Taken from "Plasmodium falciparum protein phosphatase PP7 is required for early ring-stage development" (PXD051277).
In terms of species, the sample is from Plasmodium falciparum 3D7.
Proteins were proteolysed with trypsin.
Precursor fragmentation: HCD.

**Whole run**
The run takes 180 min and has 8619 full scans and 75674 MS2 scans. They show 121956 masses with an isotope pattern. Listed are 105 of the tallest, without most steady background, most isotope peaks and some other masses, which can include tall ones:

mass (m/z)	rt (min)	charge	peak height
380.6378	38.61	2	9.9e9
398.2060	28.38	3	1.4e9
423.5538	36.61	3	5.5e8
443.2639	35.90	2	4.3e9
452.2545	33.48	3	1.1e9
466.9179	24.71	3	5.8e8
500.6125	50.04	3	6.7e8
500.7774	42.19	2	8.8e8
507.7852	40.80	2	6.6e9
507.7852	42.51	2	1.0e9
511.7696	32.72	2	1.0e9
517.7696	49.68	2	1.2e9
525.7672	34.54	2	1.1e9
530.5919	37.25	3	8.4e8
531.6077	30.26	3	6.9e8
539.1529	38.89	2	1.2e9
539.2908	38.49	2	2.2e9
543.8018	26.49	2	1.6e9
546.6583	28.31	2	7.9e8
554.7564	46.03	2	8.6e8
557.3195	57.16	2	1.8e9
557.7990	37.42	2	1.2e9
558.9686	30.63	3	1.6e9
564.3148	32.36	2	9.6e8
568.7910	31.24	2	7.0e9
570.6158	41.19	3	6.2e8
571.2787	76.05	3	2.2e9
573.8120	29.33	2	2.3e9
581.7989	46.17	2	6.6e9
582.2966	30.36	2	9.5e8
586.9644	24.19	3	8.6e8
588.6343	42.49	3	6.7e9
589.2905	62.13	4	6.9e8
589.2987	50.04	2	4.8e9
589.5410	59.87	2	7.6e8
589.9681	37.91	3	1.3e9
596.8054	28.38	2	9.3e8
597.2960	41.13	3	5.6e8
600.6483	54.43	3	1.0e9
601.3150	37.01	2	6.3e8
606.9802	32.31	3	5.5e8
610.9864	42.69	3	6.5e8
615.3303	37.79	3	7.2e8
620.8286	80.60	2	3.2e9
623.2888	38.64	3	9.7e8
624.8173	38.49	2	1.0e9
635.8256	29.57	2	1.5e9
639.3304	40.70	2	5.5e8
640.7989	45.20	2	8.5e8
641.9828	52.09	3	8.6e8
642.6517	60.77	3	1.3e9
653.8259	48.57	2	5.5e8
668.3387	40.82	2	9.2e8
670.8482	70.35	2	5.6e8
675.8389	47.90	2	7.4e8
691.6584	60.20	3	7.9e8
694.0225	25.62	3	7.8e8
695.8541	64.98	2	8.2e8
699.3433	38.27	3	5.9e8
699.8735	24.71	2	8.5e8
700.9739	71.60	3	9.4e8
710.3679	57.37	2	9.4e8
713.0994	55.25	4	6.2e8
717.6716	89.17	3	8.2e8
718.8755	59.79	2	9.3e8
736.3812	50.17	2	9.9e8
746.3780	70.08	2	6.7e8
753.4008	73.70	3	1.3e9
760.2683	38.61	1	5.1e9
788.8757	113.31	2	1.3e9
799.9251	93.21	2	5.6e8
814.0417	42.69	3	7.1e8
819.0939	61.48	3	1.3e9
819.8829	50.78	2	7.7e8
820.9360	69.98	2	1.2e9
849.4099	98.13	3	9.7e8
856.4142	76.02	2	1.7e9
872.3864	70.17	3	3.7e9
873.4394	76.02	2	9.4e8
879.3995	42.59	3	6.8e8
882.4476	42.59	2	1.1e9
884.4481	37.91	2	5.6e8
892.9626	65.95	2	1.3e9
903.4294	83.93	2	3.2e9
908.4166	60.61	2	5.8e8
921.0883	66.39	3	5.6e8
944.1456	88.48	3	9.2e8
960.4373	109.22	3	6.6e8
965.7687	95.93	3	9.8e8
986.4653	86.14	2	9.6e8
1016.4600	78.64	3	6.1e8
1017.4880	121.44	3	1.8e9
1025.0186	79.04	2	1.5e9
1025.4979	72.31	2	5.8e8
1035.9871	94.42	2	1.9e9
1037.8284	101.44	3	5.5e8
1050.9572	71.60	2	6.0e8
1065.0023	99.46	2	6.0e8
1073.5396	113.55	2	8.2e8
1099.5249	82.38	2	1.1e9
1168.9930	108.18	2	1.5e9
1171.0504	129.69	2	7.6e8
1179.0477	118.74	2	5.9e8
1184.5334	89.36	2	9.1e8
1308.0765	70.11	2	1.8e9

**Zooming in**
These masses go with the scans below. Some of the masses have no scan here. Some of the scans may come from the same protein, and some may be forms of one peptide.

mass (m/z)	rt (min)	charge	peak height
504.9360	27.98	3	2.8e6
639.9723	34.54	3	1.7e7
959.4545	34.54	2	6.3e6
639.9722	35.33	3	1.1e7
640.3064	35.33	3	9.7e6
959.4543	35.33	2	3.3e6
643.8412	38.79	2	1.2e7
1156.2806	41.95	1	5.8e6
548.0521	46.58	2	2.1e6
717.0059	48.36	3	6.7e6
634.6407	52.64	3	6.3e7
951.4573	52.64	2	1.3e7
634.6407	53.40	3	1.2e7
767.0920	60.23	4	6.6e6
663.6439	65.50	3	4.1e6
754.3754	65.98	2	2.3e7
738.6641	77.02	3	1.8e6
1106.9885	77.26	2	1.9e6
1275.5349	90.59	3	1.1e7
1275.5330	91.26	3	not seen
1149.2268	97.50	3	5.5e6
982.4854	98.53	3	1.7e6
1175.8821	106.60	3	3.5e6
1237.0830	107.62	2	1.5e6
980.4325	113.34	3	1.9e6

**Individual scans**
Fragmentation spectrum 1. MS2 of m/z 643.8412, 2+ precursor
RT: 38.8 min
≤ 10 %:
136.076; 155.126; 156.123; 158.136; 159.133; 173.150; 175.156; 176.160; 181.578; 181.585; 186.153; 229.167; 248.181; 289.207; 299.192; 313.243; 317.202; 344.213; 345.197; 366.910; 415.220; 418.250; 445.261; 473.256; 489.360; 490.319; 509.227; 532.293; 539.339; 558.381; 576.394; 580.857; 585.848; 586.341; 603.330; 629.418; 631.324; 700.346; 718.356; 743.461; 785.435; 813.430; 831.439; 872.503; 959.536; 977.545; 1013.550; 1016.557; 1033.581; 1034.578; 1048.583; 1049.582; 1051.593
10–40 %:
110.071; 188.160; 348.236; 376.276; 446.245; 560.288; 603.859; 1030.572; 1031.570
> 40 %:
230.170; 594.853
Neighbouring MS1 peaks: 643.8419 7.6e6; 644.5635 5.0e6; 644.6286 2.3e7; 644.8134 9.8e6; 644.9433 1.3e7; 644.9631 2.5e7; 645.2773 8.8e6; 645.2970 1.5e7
Sequences that fit:
* (+229.16)-SENAS(+79.97)LK(+229.16) (near certain)
From: Exported lipase 2 (PF3D7_1001600, Q8IK20)
Fragment ions:
m/z 230.17: whole tag
m/z 289.21: a1
m/z 317.20: b1
m/z 376.28: y1
m/z 418.25: a2
m/z 446.25: b2
m/z 489.36: y2
m/z 532.29: a3
m/z 558.38: y3-98
m/z 560.29: b3
m/z 594.85: parent-98^2+
m/z 603.33: a4
m/z 629.42: y4-98
m/z 631.32: b4
m/z 700.35: b5-98
m/z 743.46: y5-98
m/z 813.43: b6-98
m/z 872.50: y6-98

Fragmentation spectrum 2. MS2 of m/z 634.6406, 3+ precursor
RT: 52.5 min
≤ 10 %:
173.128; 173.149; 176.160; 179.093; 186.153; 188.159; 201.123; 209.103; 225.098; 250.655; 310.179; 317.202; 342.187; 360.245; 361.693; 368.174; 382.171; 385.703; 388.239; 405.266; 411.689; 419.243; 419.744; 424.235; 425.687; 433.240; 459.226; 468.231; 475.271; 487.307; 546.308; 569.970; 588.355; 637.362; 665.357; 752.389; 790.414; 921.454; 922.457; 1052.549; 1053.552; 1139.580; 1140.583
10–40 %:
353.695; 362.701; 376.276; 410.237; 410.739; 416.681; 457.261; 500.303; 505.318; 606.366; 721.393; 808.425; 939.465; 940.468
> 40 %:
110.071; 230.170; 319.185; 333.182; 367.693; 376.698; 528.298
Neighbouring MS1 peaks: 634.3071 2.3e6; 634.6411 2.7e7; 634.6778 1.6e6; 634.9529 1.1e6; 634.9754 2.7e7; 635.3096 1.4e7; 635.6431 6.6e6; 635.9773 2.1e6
Sequences that fit:
* (+229.16)-SAS(+79.97)AHSIMSDTEK(+229.16) (very likely)
* (+229.16)-SASAHS(+79.97)IMSDTEK(+229.16) (long shot)
From: Exported lipase 2 (PF3D7_1001600, Q8IK20)
Fragment ions (first sequence):
m/z 110.07: imm H
m/z 173.13: SI-28 internal
m/z 201.12: SI internal
m/z 209.10: AH internal
m/z 225.10: HS internal
m/z 230.17: whole tag
m/z 317.20: b1
m/z 333.18: b5-98^2+
m/z 360.25: a2
m/z 376.28: y1
m/z 376.70: b6-98^2+
m/z 382.17: b5^2+
m/z 388.24: b2
m/z 416.68: b6-18^2+
m/z 425.69: b6^2+
m/z 433.24: b7-98^2+
m/z 457.26: b3-98
m/z 487.31: y2-18
m/z 505.32: y2
m/z 528.30: b4-98
m/z 588.36: y3-18
m/z 606.37: y3
m/z 665.36: b5-98
m/z 721.39: y4
m/z 752.39: b6-98
m/z 790.41: y5-18
m/z 808.43: y5
m/z 921.45: y6-18
m/z 939.47: y6
m/z 940.47: y6 M+1
m/z 1052.55: y7
m/z 1139.58: y8

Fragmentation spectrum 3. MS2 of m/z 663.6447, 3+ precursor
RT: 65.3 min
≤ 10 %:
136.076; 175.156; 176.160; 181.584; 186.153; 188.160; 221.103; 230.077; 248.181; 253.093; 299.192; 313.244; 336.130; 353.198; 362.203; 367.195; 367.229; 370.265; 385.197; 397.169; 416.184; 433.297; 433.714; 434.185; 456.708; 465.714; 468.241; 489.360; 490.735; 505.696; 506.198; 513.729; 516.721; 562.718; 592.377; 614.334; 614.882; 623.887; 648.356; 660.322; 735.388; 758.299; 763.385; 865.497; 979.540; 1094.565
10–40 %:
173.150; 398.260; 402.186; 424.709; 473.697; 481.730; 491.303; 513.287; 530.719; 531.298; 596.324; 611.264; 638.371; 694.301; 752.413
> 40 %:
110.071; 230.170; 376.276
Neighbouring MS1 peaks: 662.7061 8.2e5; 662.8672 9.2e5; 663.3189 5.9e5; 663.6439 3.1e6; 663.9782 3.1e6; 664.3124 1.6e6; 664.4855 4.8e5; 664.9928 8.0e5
Sequences that fit:
* (+229.16)-S(+79.97)VDM(+15.99)HDNLNFDK(+229.16) (near certain)
From: Cg7 protein (PF3D7_0709400, Q8IBZ5)
Fragment ions:
m/z 110.07: imm H
m/z 230.08: DN internal
m/z 230.17: whole tag
m/z 253.09: HD internal
m/z 376.28: y1
m/z 397.17: b1
m/z 398.26: b2-98
m/z 456.71: b6-98^2+
m/z 468.24: a2
m/z 491.30: y2
m/z 505.70: b6^2+
m/z 506.20: b6^2+ M+1
m/z 513.29: b3-98
m/z 513.73: b7-98^2+
m/z 562.72: b7^2+
m/z 611.26: b3
m/z 638.37: y3
m/z 660.32: b4-98
m/z 694.30: b4-64
m/z 735.39: y4-17
m/z 752.41: y4
m/z 758.30: b4
m/z 865.50: y5
m/z 979.54: y6
m/z 1094.57: y7

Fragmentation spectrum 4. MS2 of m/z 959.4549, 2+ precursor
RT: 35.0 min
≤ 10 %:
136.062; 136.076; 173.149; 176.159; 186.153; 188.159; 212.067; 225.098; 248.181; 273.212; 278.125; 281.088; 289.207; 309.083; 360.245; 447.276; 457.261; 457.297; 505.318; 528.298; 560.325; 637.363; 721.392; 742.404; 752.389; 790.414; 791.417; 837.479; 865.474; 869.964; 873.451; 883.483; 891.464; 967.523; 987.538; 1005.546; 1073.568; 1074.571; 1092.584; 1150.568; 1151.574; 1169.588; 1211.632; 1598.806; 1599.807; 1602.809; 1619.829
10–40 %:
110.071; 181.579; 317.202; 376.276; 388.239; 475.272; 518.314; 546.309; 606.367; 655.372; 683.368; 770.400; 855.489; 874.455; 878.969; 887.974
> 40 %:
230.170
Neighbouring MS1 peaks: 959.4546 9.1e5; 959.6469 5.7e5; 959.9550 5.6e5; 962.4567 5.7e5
Compared with scan 2, this peptide measures about 16.00 Da heavier. Shared peaks include that scan's b1, b2, y1, y2, y3 and y4.
Sequences that fit:
* (+229.16)-SASAHSIM(+15.99)S(+79.97)DTEK(+229.16) (near certain)
From: Exported lipase 2 (PF3D7_1001600, Q8IK20)
Fragment ions:
m/z 110.07: imm H
m/z 225.10: HS internal
m/z 230.17: whole tag
m/z 289.21: a1
m/z 317.20: b1
m/z 360.25: a2
m/z 376.28: y1
m/z 388.24: b2
m/z 447.28: a3
m/z 457.26: b3-18
m/z 475.27: b3
m/z 505.32: y2
m/z 518.31: a4
m/z 528.30: b4-18
m/z 546.31: b4
m/z 606.37: y3
m/z 655.37: a5
m/z 683.37: b5
m/z 721.39: y4
m/z 742.40: a6
m/z 752.39: b6-18
m/z 770.40: b6
m/z 790.41: y5-98
m/z 855.49: a7
m/z 865.47: b7-18
m/z 883.48: b7

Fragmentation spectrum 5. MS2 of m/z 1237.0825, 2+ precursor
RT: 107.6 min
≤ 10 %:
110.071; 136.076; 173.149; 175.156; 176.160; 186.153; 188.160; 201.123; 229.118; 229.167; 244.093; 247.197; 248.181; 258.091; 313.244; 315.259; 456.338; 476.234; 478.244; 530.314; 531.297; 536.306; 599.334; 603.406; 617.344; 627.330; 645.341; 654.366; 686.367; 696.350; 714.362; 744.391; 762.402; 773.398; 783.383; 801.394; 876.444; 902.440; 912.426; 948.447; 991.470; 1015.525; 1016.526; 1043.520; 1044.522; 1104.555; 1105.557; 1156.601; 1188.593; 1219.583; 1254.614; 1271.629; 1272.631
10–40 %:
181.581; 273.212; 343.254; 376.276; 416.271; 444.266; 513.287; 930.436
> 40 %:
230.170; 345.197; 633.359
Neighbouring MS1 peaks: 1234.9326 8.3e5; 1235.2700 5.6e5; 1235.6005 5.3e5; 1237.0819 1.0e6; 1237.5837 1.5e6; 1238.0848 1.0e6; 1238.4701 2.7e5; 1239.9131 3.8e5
Sequences that fit:
* (+229.16)-DVSNS(+79.97)SELLDLDNEPC(+57.02)K(+229.16) (likely)
* (+229.16)-DVSNSS(+79.97)ELLDLDNEPC(+57.02)K(+229.16) (long shot)
From: Exported lipase 2 (PF3D7_1001600, Q8IK20)
Fragment ions (first sequence):
m/z 201.12: LD-28 internal
m/z 229.12: LD internal
m/z 230.17: whole tag
m/z 244.09: NE internal
m/z 258.09: PC(+57.02) internal
m/z 345.20: b1
m/z 376.28: y1
m/z 416.27: a2
m/z 444.27: b2
m/z 513.29: b3-18
m/z 531.30: b3
m/z 536.31: y2
m/z 617.34: a4
m/z 627.33: b4-18
m/z 633.36: y3
m/z 645.34: b4
m/z 714.36: b5-98
m/z 744.39: y4-18
m/z 762.40: y4
m/z 801.39: b6-98
m/z 876.44: y5
m/z 930.44: b7-98
m/z 991.47: y6
m/z 1043.52: b8-98
m/z 1044.52: b8-98 M+1
m/z 1104.56: y7
m/z 1105.56: y7 M+1
m/z 1156.60: b9-98
m/z 1219.58: y8
m/z 1271.63: b10-98
m/z 1272.63: b10-98 M+1

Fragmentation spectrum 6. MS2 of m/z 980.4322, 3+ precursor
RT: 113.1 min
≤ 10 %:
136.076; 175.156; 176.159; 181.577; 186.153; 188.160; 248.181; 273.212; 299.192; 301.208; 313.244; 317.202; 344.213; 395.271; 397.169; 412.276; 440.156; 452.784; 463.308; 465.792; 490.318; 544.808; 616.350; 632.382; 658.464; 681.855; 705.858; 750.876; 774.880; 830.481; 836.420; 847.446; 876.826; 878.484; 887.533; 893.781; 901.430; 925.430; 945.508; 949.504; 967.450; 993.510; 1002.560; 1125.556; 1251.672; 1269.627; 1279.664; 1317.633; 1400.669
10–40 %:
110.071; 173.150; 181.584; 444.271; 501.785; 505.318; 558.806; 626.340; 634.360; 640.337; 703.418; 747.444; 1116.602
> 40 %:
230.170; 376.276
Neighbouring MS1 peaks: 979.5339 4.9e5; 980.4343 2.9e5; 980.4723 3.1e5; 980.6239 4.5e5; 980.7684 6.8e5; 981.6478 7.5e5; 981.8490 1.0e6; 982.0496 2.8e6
Sequences that fit:
* (+229.16)-AK(+229.16)NDDNYM(+15.99)S(+79.97)S(+79.97)WDMLEEK(+229.16) (very likely)
* (+229.16)-AK(+229.16)NDDNYMS(+79.97)S(+79.97)W(+15.99)DMLEEK(+229.16) (long shot)
From: Cg7 protein (PF3D7_0709400, Q8IBZ5)
Fragment ions (first sequence):
m/z 136.08: imm Y
m/z 230.17: whole tag
m/z 273.21: a1
m/z 301.21: b1
m/z 376.28: y1
m/z 444.27: b4^2+
m/z 501.79: b5^2+
m/z 505.32: y2
m/z 558.81: b6^2+
m/z 616.35: y3-18
m/z 634.36: y3
m/z 640.34: b7^2+
m/z 658.46: b2
m/z 747.44: y4
m/z 878.48: y5
m/z 887.53: b4
m/z 993.51: y6
m/z 1002.56: b5
m/z 1116.60: b6
m/z 1251.67: a7
m/z 1279.66: b7

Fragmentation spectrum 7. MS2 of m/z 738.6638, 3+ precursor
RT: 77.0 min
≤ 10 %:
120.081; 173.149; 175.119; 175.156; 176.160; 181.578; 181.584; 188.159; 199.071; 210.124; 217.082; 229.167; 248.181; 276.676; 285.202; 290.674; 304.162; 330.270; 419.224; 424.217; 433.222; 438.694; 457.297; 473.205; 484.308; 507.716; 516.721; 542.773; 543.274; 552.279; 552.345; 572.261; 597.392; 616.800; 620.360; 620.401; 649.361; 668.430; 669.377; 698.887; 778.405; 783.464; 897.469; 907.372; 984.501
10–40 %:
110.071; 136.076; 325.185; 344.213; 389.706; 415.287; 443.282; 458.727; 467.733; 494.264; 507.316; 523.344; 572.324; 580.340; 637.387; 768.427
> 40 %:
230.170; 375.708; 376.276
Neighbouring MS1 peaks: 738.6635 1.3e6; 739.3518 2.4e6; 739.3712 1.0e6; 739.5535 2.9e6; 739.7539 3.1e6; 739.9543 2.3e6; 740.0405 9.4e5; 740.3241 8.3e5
Sequences that fit:
* (+229.16)-NVHS(+79.97)ES(+79.97)SVSEMNFK(+229.16) with an M+1 precursor (toss-up)
* (+229.16)-NVHS(+79.97)ESS(+79.97)VSEMNFK(+229.16) with an M+1 precursor (toss-up)
From: Exported lipase 2 (PF3D7_1001600, Q8IK20)
Fragment ions (first sequence):
m/z 110.07: imm H
m/z 120.08: imm F
m/z 199.07: SE-18 internal
m/z 217.08: SE internal
m/z 230.17: whole tag
m/z 290.67: b3^2+
m/z 325.19: b4-98^2+
m/z 344.21: b1
m/z 376.28: y1
m/z 389.71: b5-98^2+
m/z 415.29: a2
m/z 438.69: b5^2+
m/z 443.28: b2
m/z 473.21: b6-98^2+
m/z 516.72: b7-98^2+
m/z 523.34: y2
m/z 552.35: a3
m/z 580.34: b3
m/z 620.36: y3-17
m/z 637.39: y3
m/z 649.36: b4-98
m/z 768.43: y4
m/z 778.41: b5-98
m/z 897.47: y5
m/z 984.50: y6

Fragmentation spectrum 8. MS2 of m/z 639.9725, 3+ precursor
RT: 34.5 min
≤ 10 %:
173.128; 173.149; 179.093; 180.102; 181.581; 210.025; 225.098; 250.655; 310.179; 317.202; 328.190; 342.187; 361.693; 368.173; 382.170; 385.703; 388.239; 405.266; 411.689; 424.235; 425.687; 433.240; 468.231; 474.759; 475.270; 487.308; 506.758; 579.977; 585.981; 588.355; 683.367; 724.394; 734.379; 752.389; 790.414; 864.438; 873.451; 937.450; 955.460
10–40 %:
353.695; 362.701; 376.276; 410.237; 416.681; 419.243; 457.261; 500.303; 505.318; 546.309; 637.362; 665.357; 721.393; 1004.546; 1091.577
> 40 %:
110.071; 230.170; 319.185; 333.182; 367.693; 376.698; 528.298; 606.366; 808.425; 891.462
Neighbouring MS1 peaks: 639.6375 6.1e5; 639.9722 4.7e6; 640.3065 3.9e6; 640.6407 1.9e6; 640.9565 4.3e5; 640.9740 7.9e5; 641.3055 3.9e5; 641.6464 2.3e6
Same neutral mass as scan 4, at another charge. A modification may sit on another residue here, which would move the fragments between the two sites. The peaks in common include scan 4's b2, b3, b4, b5, y1, y2, y3 and y4.
Sequences that fit:
* (+229.16)-SASAHS(+79.97)IM(+15.99)SDTEK(+229.16) (near certain)
From: Exported lipase 2 (PF3D7_1001600, Q8IK20)
Fragment ions:
m/z 110.07: imm H
m/z 230.17: whole tag
m/z 317.20: b1
m/z 333.18: b5-18^2+
m/z 342.19: b5^2+
m/z 376.28: y1
m/z 376.70: b6-98^2+
m/z 388.24: b2
m/z 416.68: b6-18^2+
m/z 425.69: b6^2+
m/z 433.24: b7-98^2+
m/z 457.26: b3-18
m/z 475.27: b3
m/z 487.31: y2-18
m/z 505.32: y2
m/z 506.76: b8-98^2+
m/z 528.30: b4-18
m/z 546.31: b4
m/z 588.36: y3-18
m/z 606.37: y3
m/z 665.36: b5-18
m/z 683.37: b5
m/z 721.39: y4
m/z 752.39: b6-98
m/z 790.41: y5-18
m/z 808.43: y5
m/z 891.46: y6-64
m/z 937.45: y6-18
m/z 955.46: y6
m/z 1004.55: y7-64

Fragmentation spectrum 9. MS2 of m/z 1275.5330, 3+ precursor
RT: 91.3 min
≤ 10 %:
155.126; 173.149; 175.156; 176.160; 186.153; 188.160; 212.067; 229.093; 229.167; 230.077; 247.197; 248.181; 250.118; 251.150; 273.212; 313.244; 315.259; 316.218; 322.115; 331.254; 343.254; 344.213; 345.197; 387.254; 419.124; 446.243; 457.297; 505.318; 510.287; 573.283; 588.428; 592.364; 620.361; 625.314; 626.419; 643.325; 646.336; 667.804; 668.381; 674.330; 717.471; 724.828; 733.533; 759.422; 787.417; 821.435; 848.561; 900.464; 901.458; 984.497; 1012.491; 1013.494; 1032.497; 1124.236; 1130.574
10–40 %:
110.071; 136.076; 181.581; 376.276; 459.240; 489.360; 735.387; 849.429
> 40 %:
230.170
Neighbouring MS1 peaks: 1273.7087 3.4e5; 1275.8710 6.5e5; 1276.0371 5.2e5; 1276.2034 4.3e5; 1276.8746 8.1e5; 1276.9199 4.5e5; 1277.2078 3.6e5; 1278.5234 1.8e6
Sequences that fit:
* (+229.16)-INYDNYHSDNNDNYC(+57.02)NDNY(+79.97)TC(+57.02)EEVLK(+229.16) (long shot)
* (+229.16)-INYDNYHSDNNDNYC(+57.02)NDNYT(+79.97)C(+57.02)EEVLK(+229.16) (long shot)
* (+229.16)-INYDNYHSDNNDNY(+79.97)C(+57.02)NDNYTC(+57.02)EEVLK(+229.16) (long shot)
* (+229.16)-INYDNYHS(+79.97)DNNDNYC(+57.02)NDNYTC(+57.02)EEVLK(+229.16) (long shot)
From: Cg7 protein (PF3D7_0709400, Q8IBZ5)
Fragment ions (first sequence):
m/z 110.07: imm H
m/z 136.08: imm Y
m/z 230.17: whole tag
m/z 315.26: a1
m/z 343.25: b1
m/z 376.28: y1
m/z 419.12: C(+57.02)EE internal
m/z 457.30: b2
m/z 489.36: y2
m/z 588.43: y3
m/z 592.36: a3
m/z 620.36: b3
m/z 717.47: y4
m/z 735.39: b4
m/z 821.44: a5
m/z 849.43: b5
m/z 984.50: a6
m/z 1012.49: b6

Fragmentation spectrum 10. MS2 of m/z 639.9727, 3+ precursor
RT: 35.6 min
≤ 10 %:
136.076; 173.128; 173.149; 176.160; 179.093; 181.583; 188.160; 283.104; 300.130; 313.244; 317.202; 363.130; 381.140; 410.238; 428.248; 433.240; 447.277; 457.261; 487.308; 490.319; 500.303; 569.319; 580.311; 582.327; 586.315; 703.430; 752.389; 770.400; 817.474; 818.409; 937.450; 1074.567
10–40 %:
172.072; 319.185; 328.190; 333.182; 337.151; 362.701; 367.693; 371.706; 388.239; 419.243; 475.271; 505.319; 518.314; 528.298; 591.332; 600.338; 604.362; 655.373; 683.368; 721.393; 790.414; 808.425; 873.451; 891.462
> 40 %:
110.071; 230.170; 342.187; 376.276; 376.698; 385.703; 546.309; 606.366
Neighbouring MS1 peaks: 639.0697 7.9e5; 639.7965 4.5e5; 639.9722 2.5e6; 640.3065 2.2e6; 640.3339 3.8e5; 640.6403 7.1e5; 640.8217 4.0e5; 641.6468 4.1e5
Same precursor as scan 8. The peaks in common include that scan's b4, b5, b5^2+, y1, y2, y3, y4 and y5.
Sequences that fit:
* (+229.16)-SASAHS(+79.97)IM(+15.99)SDTEK(+229.16) (very likely)
* (+229.16)-SASAHSIM(+15.99)S(+79.97)DTEK(+229.16) (long shot)
From: Exported lipase 2 (PF3D7_1001600, Q8IK20)
Fragment ions (first sequence):
m/z 110.07: imm H
m/z 230.17: whole tag
m/z 317.20: b1
m/z 333.18: b5-18^2+
m/z 342.19: b5^2+
m/z 376.28: y1
m/z 376.70: b6-98^2+
m/z 388.24: b2
m/z 433.24: b7-98^2+
m/z 447.28: a3
m/z 457.26: b3-18
m/z 475.27: b3
m/z 487.31: y2-18
m/z 505.32: y2
m/z 518.31: a4
m/z 528.30: b4-18
m/z 546.31: b4
m/z 606.37: y3
m/z 655.37: a5
m/z 683.37: b5
m/z 721.39: y4
m/z 752.39: b6-98
m/z 790.41: y5-18
m/z 808.43: y5
m/z 891.46: y6-64
m/z 937.45: y6-18

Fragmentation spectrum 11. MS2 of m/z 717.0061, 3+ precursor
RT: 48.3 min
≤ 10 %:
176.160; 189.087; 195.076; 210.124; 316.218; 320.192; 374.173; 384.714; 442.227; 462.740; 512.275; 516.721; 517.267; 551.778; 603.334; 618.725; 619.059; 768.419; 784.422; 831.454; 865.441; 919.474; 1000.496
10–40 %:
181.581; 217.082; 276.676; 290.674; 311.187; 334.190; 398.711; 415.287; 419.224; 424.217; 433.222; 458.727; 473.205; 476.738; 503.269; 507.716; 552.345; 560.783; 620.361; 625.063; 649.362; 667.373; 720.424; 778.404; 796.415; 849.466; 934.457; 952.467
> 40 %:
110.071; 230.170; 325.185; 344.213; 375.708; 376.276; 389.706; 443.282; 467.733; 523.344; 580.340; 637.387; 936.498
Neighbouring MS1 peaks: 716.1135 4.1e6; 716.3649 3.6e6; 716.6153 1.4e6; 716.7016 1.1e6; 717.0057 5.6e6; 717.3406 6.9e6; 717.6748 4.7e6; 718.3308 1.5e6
Sequences that fit:
* (+229.16)-NVHSES(+79.97)SVSEM(+15.99)NFK(+229.16) (likely)
* (+229.16)-NVHSESS(+79.97)VSEM(+15.99)NFK(+229.16) (long shot)
From: Exported lipase 2 (PF3D7_1001600, Q8IK20)
Fragment ions (first sequence):
m/z 110.07: imm H
m/z 189.09: SE-28 internal
m/z 217.08: SE internal
m/z 230.17: whole tag
m/z 290.67: b3^2+
m/z 316.22: a1
m/z 325.19: b4-18^2+
m/z 334.19: b4^2+
m/z 344.21: b1
m/z 376.28: y1
m/z 389.71: b5-18^2+
m/z 398.71: b5^2+
m/z 415.29: a2
m/z 433.22: b6-98^2+
m/z 443.28: b2
m/z 473.21: b6-18^2+
m/z 476.74: b7-98^2+
m/z 516.72: b7-18^2+
m/z 523.34: y2
m/z 552.35: a3
m/z 580.34: b3
m/z 620.36: y3-17
m/z 637.39: y3
m/z 649.36: b4-18
m/z 667.37: b4
m/z 720.42: y4-64
m/z 768.42: a5
m/z 778.40: b5-18
m/z 784.42: y4
m/z 796.42: b5
m/z 849.47: y5-64
m/z 865.44: b6-98
m/z 936.50: y6-64
m/z 952.47: b7-98
m/z 1000.50: y6

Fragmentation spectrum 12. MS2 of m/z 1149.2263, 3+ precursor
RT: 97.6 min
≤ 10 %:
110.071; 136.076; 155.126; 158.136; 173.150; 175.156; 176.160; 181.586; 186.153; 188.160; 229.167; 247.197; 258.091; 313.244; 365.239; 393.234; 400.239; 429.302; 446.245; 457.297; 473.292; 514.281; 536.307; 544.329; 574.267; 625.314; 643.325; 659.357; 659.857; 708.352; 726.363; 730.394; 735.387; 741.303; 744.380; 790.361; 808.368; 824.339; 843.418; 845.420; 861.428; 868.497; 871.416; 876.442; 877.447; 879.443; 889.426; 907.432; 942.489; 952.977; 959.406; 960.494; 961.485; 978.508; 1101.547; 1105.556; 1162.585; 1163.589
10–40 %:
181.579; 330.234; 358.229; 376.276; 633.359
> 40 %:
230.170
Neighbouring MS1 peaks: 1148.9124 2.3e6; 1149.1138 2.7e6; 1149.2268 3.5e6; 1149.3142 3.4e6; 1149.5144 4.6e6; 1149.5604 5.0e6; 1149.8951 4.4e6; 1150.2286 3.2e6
Sequences that fit:
* (+229.16)-QVSADDK(+229.16)DVSNSS(+79.97)ELLDLDNEPC(+57.02)K(+229.16) (long shot)
* (+229.16)-QVSADDK(+229.16)DVSNS(+79.97)SELLDLDNEPC(+57.02)K(+229.16) (long shot)
* (+229.16)-QVSADDK(+229.16)DVS(+79.97)NSSELLDLDNEPC(+57.02)K(+229.16) (long shot)
From: Exported lipase 2 (PF3D7_1001600, Q8IK20)
Fragment ions (first sequence):
m/z 230.17: whole tag
m/z 330.23: a1
m/z 358.23: b1
m/z 376.28: y1
m/z 429.30: a2
m/z 457.30: b2
m/z 536.31: y2
m/z 544.33: b3
m/z 633.36: y3
m/z 659.36: b8^2+
m/z 659.86: b8^2+ M+1
m/z 730.39: b5
m/z 845.42: b6
m/z 876.44: y5
m/z 877.45: y5 M+1

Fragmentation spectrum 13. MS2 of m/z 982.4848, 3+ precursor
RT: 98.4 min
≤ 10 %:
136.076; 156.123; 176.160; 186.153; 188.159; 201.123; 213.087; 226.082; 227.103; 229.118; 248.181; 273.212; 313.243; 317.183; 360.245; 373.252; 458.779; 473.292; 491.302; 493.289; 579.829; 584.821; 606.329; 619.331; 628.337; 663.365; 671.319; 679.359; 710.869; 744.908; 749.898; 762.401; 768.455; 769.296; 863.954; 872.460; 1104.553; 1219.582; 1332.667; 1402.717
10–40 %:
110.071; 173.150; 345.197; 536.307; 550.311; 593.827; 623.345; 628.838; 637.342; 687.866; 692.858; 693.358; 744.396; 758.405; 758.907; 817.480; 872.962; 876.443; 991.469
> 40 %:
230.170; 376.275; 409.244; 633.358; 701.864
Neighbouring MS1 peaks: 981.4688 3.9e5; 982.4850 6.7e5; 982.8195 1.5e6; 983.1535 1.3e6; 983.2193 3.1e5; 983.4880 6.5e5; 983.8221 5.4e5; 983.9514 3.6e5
Sequences that fit:
* (+229.16)-DK(+229.16)DVS(+79.97)NSSELLDLDNEPC(+57.02)K(+229.16) (near certain)
From: Exported lipase 2 (PF3D7_1001600, Q8IK20)
Fragment ions:
m/z 201.12: LD-28 internal
m/z 227.10: EP internal
m/z 229.12: LD internal
m/z 230.17: whole tag
m/z 317.18: y3^2+
m/z 345.20: b1
m/z 376.28: y1
m/z 409.24: b3^2+
m/z 458.78: b4^2+
m/z 473.29: K(+229.16)D internal
m/z 493.29: b5-98^2+
m/z 536.31: y2
m/z 550.31: b6-98^2+
m/z 593.83: b7-98^2+
m/z 633.36: y3
m/z 637.34: b8-98^2+
m/z 701.86: b9-98^2+
m/z 744.40: y4-18
m/z 758.41: b10-98^2+
m/z 758.91: b10-98^2+ M+1
m/z 762.40: y4
m/z 817.48: b3
m/z 872.46: b12-98^2+
m/z 872.96: b12-98^2+ M+1
m/z 876.44: y5
m/z 991.47: y6
m/z 1104.55: y7
m/z 1219.58: y8
m/z 1332.67: y9
m/z 1402.72: b9-98

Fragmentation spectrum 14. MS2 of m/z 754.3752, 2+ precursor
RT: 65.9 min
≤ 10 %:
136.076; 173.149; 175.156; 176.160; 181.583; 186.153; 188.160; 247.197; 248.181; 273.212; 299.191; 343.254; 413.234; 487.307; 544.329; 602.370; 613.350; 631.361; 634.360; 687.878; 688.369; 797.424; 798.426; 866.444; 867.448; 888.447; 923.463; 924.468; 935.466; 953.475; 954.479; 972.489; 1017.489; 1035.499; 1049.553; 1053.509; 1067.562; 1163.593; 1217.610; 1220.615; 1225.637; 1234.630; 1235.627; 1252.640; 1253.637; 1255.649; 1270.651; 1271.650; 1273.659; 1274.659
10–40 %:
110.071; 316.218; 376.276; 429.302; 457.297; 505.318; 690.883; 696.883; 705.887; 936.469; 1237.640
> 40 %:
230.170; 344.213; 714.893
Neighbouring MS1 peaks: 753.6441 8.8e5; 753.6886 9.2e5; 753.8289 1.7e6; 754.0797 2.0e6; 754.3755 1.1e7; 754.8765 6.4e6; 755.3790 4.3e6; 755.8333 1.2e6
Sequences that fit:
* (+229.16)-NLSS(+79.97)YEEK(+229.16) (near certain)
From: Cg7 protein (PF3D7_0709400, Q8IBZ5)
Fragment ions:
m/z 136.08: imm Y
m/z 230.17: whole tag
m/z 316.22: a1
m/z 344.21: b1
m/z 376.28: y1
m/z 429.30: a2
m/z 457.30: b2
m/z 487.31: y2-18
m/z 505.32: y2
m/z 544.33: b3
m/z 613.35: b4-98
m/z 634.36: y3
m/z 797.42: y4
m/z 866.44: y5-98
m/z 953.48: y6-98

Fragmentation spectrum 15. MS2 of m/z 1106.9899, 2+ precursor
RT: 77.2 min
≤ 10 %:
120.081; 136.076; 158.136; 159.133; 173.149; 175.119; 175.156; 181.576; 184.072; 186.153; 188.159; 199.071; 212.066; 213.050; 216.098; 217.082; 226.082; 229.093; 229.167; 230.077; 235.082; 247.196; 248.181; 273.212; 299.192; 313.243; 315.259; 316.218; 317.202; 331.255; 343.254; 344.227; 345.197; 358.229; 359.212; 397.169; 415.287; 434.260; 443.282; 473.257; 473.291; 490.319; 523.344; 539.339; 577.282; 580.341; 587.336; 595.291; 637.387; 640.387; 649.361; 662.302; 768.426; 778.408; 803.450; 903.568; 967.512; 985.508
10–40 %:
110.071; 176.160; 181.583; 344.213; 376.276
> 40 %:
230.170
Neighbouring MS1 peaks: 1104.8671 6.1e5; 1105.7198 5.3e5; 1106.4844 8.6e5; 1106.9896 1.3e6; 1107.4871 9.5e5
Sequences that fit:
* (+229.16)-NVHS(+79.97)ES(+79.97)SVSEMNFK(+229.16) (long shot)
* (+229.16)-NVHS(+79.97)ESS(+79.97)VSEMNFK(+229.16) (long shot)
* (+229.16)-NVHS(+79.97)ESSVS(+79.97)EMNFK(+229.16) (long shot)
* (+229.16)-NVHSES(+79.97)S(+79.97)VSEMNFK(+229.16) (long shot)
From: Exported lipase 2 (PF3D7_1001600, Q8IK20)
Fragment ions (first sequence):
m/z 110.07: imm H
m/z 120.08: imm F
m/z 230.17: whole tag
m/z 316.22: a1
m/z 344.21: b1
m/z 376.28: y1
m/z 415.29: a2
m/z 443.28: b2
m/z 523.34: y2
m/z 580.34: b3
m/z 637.39: y3
m/z 649.36: b4-98
m/z 768.43: y4
m/z 778.41: b5-98

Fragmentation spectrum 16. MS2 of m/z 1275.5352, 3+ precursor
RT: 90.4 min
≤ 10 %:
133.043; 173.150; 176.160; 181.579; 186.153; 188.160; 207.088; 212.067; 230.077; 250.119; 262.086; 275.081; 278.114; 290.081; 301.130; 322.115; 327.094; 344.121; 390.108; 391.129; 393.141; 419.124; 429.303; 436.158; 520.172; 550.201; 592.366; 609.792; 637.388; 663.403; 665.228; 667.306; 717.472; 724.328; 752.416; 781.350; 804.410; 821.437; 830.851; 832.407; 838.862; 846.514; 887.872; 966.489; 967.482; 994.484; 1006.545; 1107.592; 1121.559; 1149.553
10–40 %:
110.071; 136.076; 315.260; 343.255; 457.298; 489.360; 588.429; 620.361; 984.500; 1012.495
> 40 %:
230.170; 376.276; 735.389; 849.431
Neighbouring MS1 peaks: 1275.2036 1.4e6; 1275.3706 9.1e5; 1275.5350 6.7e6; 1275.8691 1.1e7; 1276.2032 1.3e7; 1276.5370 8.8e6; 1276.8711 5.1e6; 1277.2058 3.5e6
Sequences that fit:
* (+229.16)-INYDNYHS(+79.97)DNNDNYC(+57.02)NDNYTC(+57.02)EEVLK(+229.16) (near certain)
From: Cg7 protein (PF3D7_0709400, Q8IBZ5)
Fragment ions:
m/z 110.07: imm H
m/z 133.04: imm C(cam)
m/z 136.08: imm Y
m/z 230.08: DN internal
m/z 230.17: whole tag
m/z 250.12: NY-28 internal
m/z 262.09: TC(+57.02) internal
m/z 275.08: C(+57.02)N internal
m/z 278.11: NY internal
m/z 290.08: C(+57.02)E internal
m/z 301.13: YH internal
m/z 315.26: a1
m/z 343.26: b1
m/z 344.12: DNN internal
m/z 376.28: y1
m/z 390.11: C(+57.02)ND internal
m/z 391.13: TC(+57.02)E internal
m/z 393.14: NYD internal
m/z 419.12: C(+57.02)EE internal
m/z 429.30: a2
m/z 457.30: b2
m/z 489.36: y2
m/z 520.17: TC(+57.02)EE internal
m/z 588.43: y3
m/z 592.37: a3
m/z 609.79: b8-98^2+
m/z 620.36: b3
m/z 667.31: b9-98^2+
m/z 717.47: y4
m/z 724.33: b10-98^2+
m/z 735.39: b4
m/z 781.35: b11-98^2+
m/z 821.44: a5
m/z 832.41: b5-17
m/z 838.86: b12-98^2+
m/z 846.51: y5
m/z 849.43: b5
m/z 984.50: a6
m/z 994.48: b6-18
m/z 1006.55: y6
m/z 1012.50: b6
m/z 1107.59: y7
m/z 1121.56: a7
m/z 1149.55: b7

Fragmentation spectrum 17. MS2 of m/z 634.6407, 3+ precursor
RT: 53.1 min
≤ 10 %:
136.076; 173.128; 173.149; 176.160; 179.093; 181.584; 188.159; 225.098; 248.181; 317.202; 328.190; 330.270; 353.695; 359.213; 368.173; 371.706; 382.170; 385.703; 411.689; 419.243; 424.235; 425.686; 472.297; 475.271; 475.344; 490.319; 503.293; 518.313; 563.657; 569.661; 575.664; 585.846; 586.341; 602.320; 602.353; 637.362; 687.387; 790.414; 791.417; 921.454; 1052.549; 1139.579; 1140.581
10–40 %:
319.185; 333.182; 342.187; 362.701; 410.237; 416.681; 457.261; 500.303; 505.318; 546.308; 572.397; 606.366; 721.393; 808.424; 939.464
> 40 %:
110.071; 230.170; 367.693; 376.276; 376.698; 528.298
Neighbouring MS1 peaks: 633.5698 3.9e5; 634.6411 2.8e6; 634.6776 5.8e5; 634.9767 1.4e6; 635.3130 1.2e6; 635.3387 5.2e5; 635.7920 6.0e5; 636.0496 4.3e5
Same precursor as scan 2. A modification may sit on another residue here, which would move the fragments between the two sites. The peaks in common include scan 2's b6^2+, y1, y2, y3, y4, y5, y6 and y7.
Sequences that fit:
* (+229.16)-SASAHS(+79.97)IMSDTEK(+229.16) (likely)
* (+229.16)-SAS(+79.97)AHSIMSDTEK(+229.16) (long shot)
From: Exported lipase 2 (PF3D7_1001600, Q8IK20)
Fragment ions (first sequence):
m/z 110.07: imm H
m/z 230.17: whole tag
m/z 317.20: b1
m/z 333.18: b5-18^2+
m/z 342.19: b5^2+
m/z 376.28: y1
m/z 376.70: b6-98^2+
m/z 416.68: b6-18^2+
m/z 425.69: b6^2+
m/z 457.26: b3-18
m/z 475.27: b3
m/z 505.32: y2
m/z 518.31: a4
m/z 528.30: b4-18
m/z 546.31: b4
m/z 606.37: y3
m/z 721.39: y4
m/z 790.41: y5-18
m/z 808.42: y5
m/z 921.45: y6-18
m/z 939.46: y6
m/z 1052.55: y7

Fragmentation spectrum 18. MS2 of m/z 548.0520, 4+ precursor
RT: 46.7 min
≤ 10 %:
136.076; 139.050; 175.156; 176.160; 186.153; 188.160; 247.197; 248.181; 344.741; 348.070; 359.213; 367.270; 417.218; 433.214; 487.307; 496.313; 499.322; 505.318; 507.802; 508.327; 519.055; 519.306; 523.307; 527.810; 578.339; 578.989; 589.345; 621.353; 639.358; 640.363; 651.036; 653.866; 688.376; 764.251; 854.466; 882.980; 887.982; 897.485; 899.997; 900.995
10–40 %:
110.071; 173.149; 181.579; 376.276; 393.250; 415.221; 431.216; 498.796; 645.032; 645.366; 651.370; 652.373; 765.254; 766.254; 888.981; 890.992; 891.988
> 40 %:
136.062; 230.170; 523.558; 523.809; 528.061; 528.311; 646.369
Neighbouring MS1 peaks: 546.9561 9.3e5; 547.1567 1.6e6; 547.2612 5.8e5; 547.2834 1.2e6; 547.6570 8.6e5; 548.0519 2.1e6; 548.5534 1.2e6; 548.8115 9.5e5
Sequences that fit:
* (+229.16)-EK(+229.16)S(+79.97)EGEEEK(+229.16)K(+229.16) (very likely)
From: Leucine-rich repeat protein (PF3D7_0906700, C0H521)
Fragment ions:
m/z 230.17: whole tag
m/z 359.21: b1
m/z 367.27: y2^2+
m/z 376.28: y1
m/z 393.25: b3-98^2+
m/z 487.31: y4-18^2+
m/z 496.31: y4^2+
m/z 523.56: parent-98^4+
m/z 523.81: parent-98^4+ M+1
m/z 589.35: y6^2+
m/z 653.87: y7^2+
m/z 688.38: y8-98^2+

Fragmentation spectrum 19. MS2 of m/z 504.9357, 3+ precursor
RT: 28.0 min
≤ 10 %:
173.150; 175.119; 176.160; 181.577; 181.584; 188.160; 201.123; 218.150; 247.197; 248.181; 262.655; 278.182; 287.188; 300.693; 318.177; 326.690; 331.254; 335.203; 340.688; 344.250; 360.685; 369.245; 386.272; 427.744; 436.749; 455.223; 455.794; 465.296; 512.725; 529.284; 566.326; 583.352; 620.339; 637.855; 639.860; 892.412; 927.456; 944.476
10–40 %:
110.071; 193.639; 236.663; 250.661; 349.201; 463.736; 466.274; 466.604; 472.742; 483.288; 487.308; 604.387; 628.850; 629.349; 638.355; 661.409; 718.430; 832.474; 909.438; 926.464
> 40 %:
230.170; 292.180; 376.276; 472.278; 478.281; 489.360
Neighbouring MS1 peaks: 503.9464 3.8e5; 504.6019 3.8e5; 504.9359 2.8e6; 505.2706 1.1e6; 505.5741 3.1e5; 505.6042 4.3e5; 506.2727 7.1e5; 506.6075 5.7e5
Sequences that fit:
* (+229.16)-RNT(+79.97)NGGDIK(+229.16) (near certain)
From: Exported lipase 2 (PF3D7_1001600, Q8IK20)
Fragment ions:
m/z 193.64: b1^2+
m/z 230.17: whole tag
m/z 250.66: b2^2+
m/z 292.18: b3-98^2+
m/z 349.20: b4-98^2+
m/z 376.28: y1
m/z 386.27: b1
m/z 463.74: b7-98^2+
m/z 472.28: parent-98^3+
m/z 483.29: b2-17
m/z 489.36: y2
m/z 512.73: b7^2+
m/z 583.35: b3-98
m/z 604.39: y3
m/z 661.41: y4
m/z 718.43: y5
m/z 832.47: y6
m/z 926.46: b7-98

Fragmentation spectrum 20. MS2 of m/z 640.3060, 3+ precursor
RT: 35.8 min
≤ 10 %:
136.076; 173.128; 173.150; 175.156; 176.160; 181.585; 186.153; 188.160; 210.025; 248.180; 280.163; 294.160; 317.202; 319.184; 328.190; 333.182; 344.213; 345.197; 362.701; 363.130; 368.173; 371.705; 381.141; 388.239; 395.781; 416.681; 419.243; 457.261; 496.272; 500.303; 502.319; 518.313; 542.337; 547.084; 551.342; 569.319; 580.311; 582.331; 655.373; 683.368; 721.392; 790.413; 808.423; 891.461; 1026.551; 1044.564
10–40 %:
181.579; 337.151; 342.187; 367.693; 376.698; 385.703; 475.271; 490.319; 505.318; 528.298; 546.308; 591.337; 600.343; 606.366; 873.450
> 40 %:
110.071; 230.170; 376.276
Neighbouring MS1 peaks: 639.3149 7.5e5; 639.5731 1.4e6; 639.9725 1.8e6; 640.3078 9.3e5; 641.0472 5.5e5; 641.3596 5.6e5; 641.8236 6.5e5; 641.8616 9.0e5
Sequences that fit:
* (+229.16)-SASAHS(+79.97)IM(+15.99)SDTEK(+229.16) with an M+1 precursor (very likely)
From: Exported lipase 2 (PF3D7_1001600, Q8IK20)
Fragment ions:
m/z 110.07: imm H
m/z 230.17: whole tag
m/z 317.20: b1
m/z 333.18: b5-18^2+
m/z 342.19: b5^2+
m/z 376.28: y1
m/z 376.70: b6-98^2+
m/z 388.24: b2
m/z 416.68: b6-18^2+
m/z 457.26: b3-18
m/z 475.27: b3
m/z 505.32: y2
m/z 518.31: a4
m/z 528.30: b4-18
m/z 546.31: b4
m/z 606.37: y3
m/z 655.37: a5
m/z 683.37: b5
m/z 721.39: y4
m/z 790.41: y5-18
m/z 808.42: y5
m/z 891.46: y6-64

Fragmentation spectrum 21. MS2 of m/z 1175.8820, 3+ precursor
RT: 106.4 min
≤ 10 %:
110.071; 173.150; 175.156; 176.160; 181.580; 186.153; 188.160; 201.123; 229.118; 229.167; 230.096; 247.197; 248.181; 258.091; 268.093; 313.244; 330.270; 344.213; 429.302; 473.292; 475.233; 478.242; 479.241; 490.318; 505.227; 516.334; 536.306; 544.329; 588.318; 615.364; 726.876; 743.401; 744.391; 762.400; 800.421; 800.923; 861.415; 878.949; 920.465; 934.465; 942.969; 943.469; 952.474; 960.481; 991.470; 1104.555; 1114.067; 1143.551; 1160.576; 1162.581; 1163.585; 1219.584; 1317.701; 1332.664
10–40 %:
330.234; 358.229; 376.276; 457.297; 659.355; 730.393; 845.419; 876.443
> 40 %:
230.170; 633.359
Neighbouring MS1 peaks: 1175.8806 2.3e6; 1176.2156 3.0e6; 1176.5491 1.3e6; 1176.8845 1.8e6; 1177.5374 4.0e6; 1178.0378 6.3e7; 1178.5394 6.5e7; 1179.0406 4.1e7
Compared with scan 13, the neutral mass is about 580.19 Da heavier. Shared peaks include that scan's y2, y3, y4, y5, y6, y7, y8 and y9.
Sequences that fit:
* (+229.16)-QVSADDK(+229.16)DVS(+79.97)NSS(+79.97)ELLDLDNEPC(+57.02)K(+229.16) (toss-up)
* (+229.16)-QVSADDK(+229.16)DVS(+79.97)NS(+79.97)SELLDLDNEPC(+57.02)K(+229.16) (toss-up)
From: Exported lipase 2 (PF3D7_1001600, Q8IK20)
Fragment ions (first sequence):
m/z 201.12: LD-28 internal
m/z 229.12: LD internal
m/z 230.10: PC(+57.02)-28 internal
m/z 230.17: whole tag
m/z 258.09: PC(+57.02) internal
m/z 330.23: a1
m/z 358.23: b1
m/z 376.28: y1
m/z 429.30: a2
m/z 457.30: b2
m/z 473.29: DK(+229.16) internal
m/z 516.33: a3
m/z 536.31: y2
m/z 544.33: b3
m/z 588.32: DDK(+229.16) internal
m/z 615.36: b4
m/z 633.36: y3
m/z 659.36: b8^2+
m/z 730.39: b5
m/z 743.40: b10-98^2+
m/z 744.39: y4-18
m/z 762.40: y4
m/z 800.42: b11-98^2+
m/z 800.92: b11-98^2+ M+1
m/z 845.42: b6
m/z 876.44: y5
m/z 991.47: y6
m/z 1104.56: y7
m/z 1219.58: y8
m/z 1317.70: b8
m/z 1332.66: y9

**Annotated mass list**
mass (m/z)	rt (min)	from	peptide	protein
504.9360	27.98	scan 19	(+229.16)-RNT(+79.97)NGGDIK(+229.16)	Exported lipase 2 (Q8IK20)
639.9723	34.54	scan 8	(+229.16)-SASAHS(+79.97)IM(+15.99)SDTEK(+229.16)	Exported lipase 2 (Q8IK20)
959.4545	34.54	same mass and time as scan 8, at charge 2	(+229.16)-SASAHS(+79.97)IM(+15.99)SDTEK(+229.16)	Exported lipase 2 (Q8IK20)
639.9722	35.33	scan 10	(+229.16)-SASAHS(+79.97)IM(+15.99)SDTEK(+229.16) (site uncertain)	Exported lipase 2 (Q8IK20)
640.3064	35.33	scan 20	(+229.16)-SASAHS(+79.97)IM(+15.99)SDTEK(+229.16) with an M+1 precursor	Exported lipase 2 (Q8IK20)
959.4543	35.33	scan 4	(+229.16)-SASAHSIM(+15.99)S(+79.97)DTEK(+229.16)	Exported lipase 2 (Q8IK20)
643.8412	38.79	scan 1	(+229.16)-SENAS(+79.97)LK(+229.16)	Exported lipase 2 (Q8IK20)
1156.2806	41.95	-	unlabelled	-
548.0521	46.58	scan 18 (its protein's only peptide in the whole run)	(+229.16)-EK(+229.16)S(+79.97)EGEEEK(+229.16)K(+229.16)	Leucine-rich repeat protein (C0H521) (rests on one peptide)
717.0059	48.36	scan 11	(+229.16)-NVHSES(+79.97)SVSEM(+15.99)NFK(+229.16) (site uncertain)	Exported lipase 2 (Q8IK20)
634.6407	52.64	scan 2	(+229.16)-SAS(+79.97)AHSIMSDTEK(+229.16) (site uncertain)	Exported lipase 2 (Q8IK20)
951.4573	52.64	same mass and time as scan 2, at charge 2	(+229.16)-SAS(+79.97)AHSIMSDTEK(+229.16) (site uncertain)	Exported lipase 2 (Q8IK20)
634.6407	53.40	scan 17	(+229.16)-SASAHS(+79.97)IMSDTEK(+229.16) (site uncertain)	Exported lipase 2 (Q8IK20)
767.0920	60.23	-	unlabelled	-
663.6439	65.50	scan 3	(+229.16)-S(+79.97)VDM(+15.99)HDNLNFDK(+229.16)	Cg7 protein (Q8IBZ5)
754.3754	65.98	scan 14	(+229.16)-NLSS(+79.97)YEEK(+229.16)	Cg7 protein (Q8IBZ5)
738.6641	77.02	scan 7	(+229.16)-NVHS(+79.97)ES(+79.97)SVSEMNFK(+229.16) with an M+1 precursor (site uncertain)	Exported lipase 2 (Q8IK20)
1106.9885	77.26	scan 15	(+229.16)-NVHS(+79.97)ES(+79.97)SVSEMNFK(+229.16) (site uncertain)	Exported lipase 2 (Q8IK20)
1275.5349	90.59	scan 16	(+229.16)-INYDNYHS(+79.97)DNNDNYC(+57.02)NDNYTC(+57.02)EEVLK(+229.16)	Cg7 protein (Q8IBZ5)
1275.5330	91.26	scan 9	(+229.16)-INYDNYHSDNNDNYC(+57.02)NDNY(+79.97)TC(+57.02)EEVLK(+229.16) (site uncertain)	Cg7 protein (Q8IBZ5)
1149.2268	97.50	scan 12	(+229.16)-QVSADDK(+229.16)DVSNSS(+79.97)ELLDLDNEPC(+57.02)K(+229.16) (site uncertain)	Exported lipase 2 (Q8IK20)
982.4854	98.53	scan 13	(+229.16)-DK(+229.16)DVS(+79.97)NSSELLDLDNEPC(+57.02)K(+229.16)	Exported lipase 2 (Q8IK20)
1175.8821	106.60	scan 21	(+229.16)-QVSADDK(+229.16)DVS(+79.97)NSS(+79.97)ELLDLDNEPC(+57.02)K(+229.16) (site uncertain)	Exported lipase 2 (Q8IK20)
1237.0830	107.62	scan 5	(+229.16)-DVSNS(+79.97)SELLDLDNEPC(+57.02)K(+229.16) (site uncertain)	Exported lipase 2 (Q8IK20)
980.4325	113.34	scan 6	(+229.16)-AK(+229.16)NDDNYM(+15.99)S(+79.97)S(+79.97)WDMLEEK(+229.16) (site uncertain)	Cg7 protein (Q8IBZ5)

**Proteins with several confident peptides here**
- Scans 1, 2, 4, 5, 7, 8, 10, 11, 12, 13, 15, 17, 19, 20 and 21: 7 peptides of Exported lipase 2 (PF3D7_1001600, Q8IK20). These scans cover residues 273-281, 306-325, 333-346 and 651-674 of its 763 residues.
- Scans 3, 6, 9, 14 and 16: 4 peptides of Cg7 protein (PF3D7_0709400, Q8IBZ5). These scans cover residues 138-163, 168-175, 187-198 and 1123-1139 of its 1281 residues.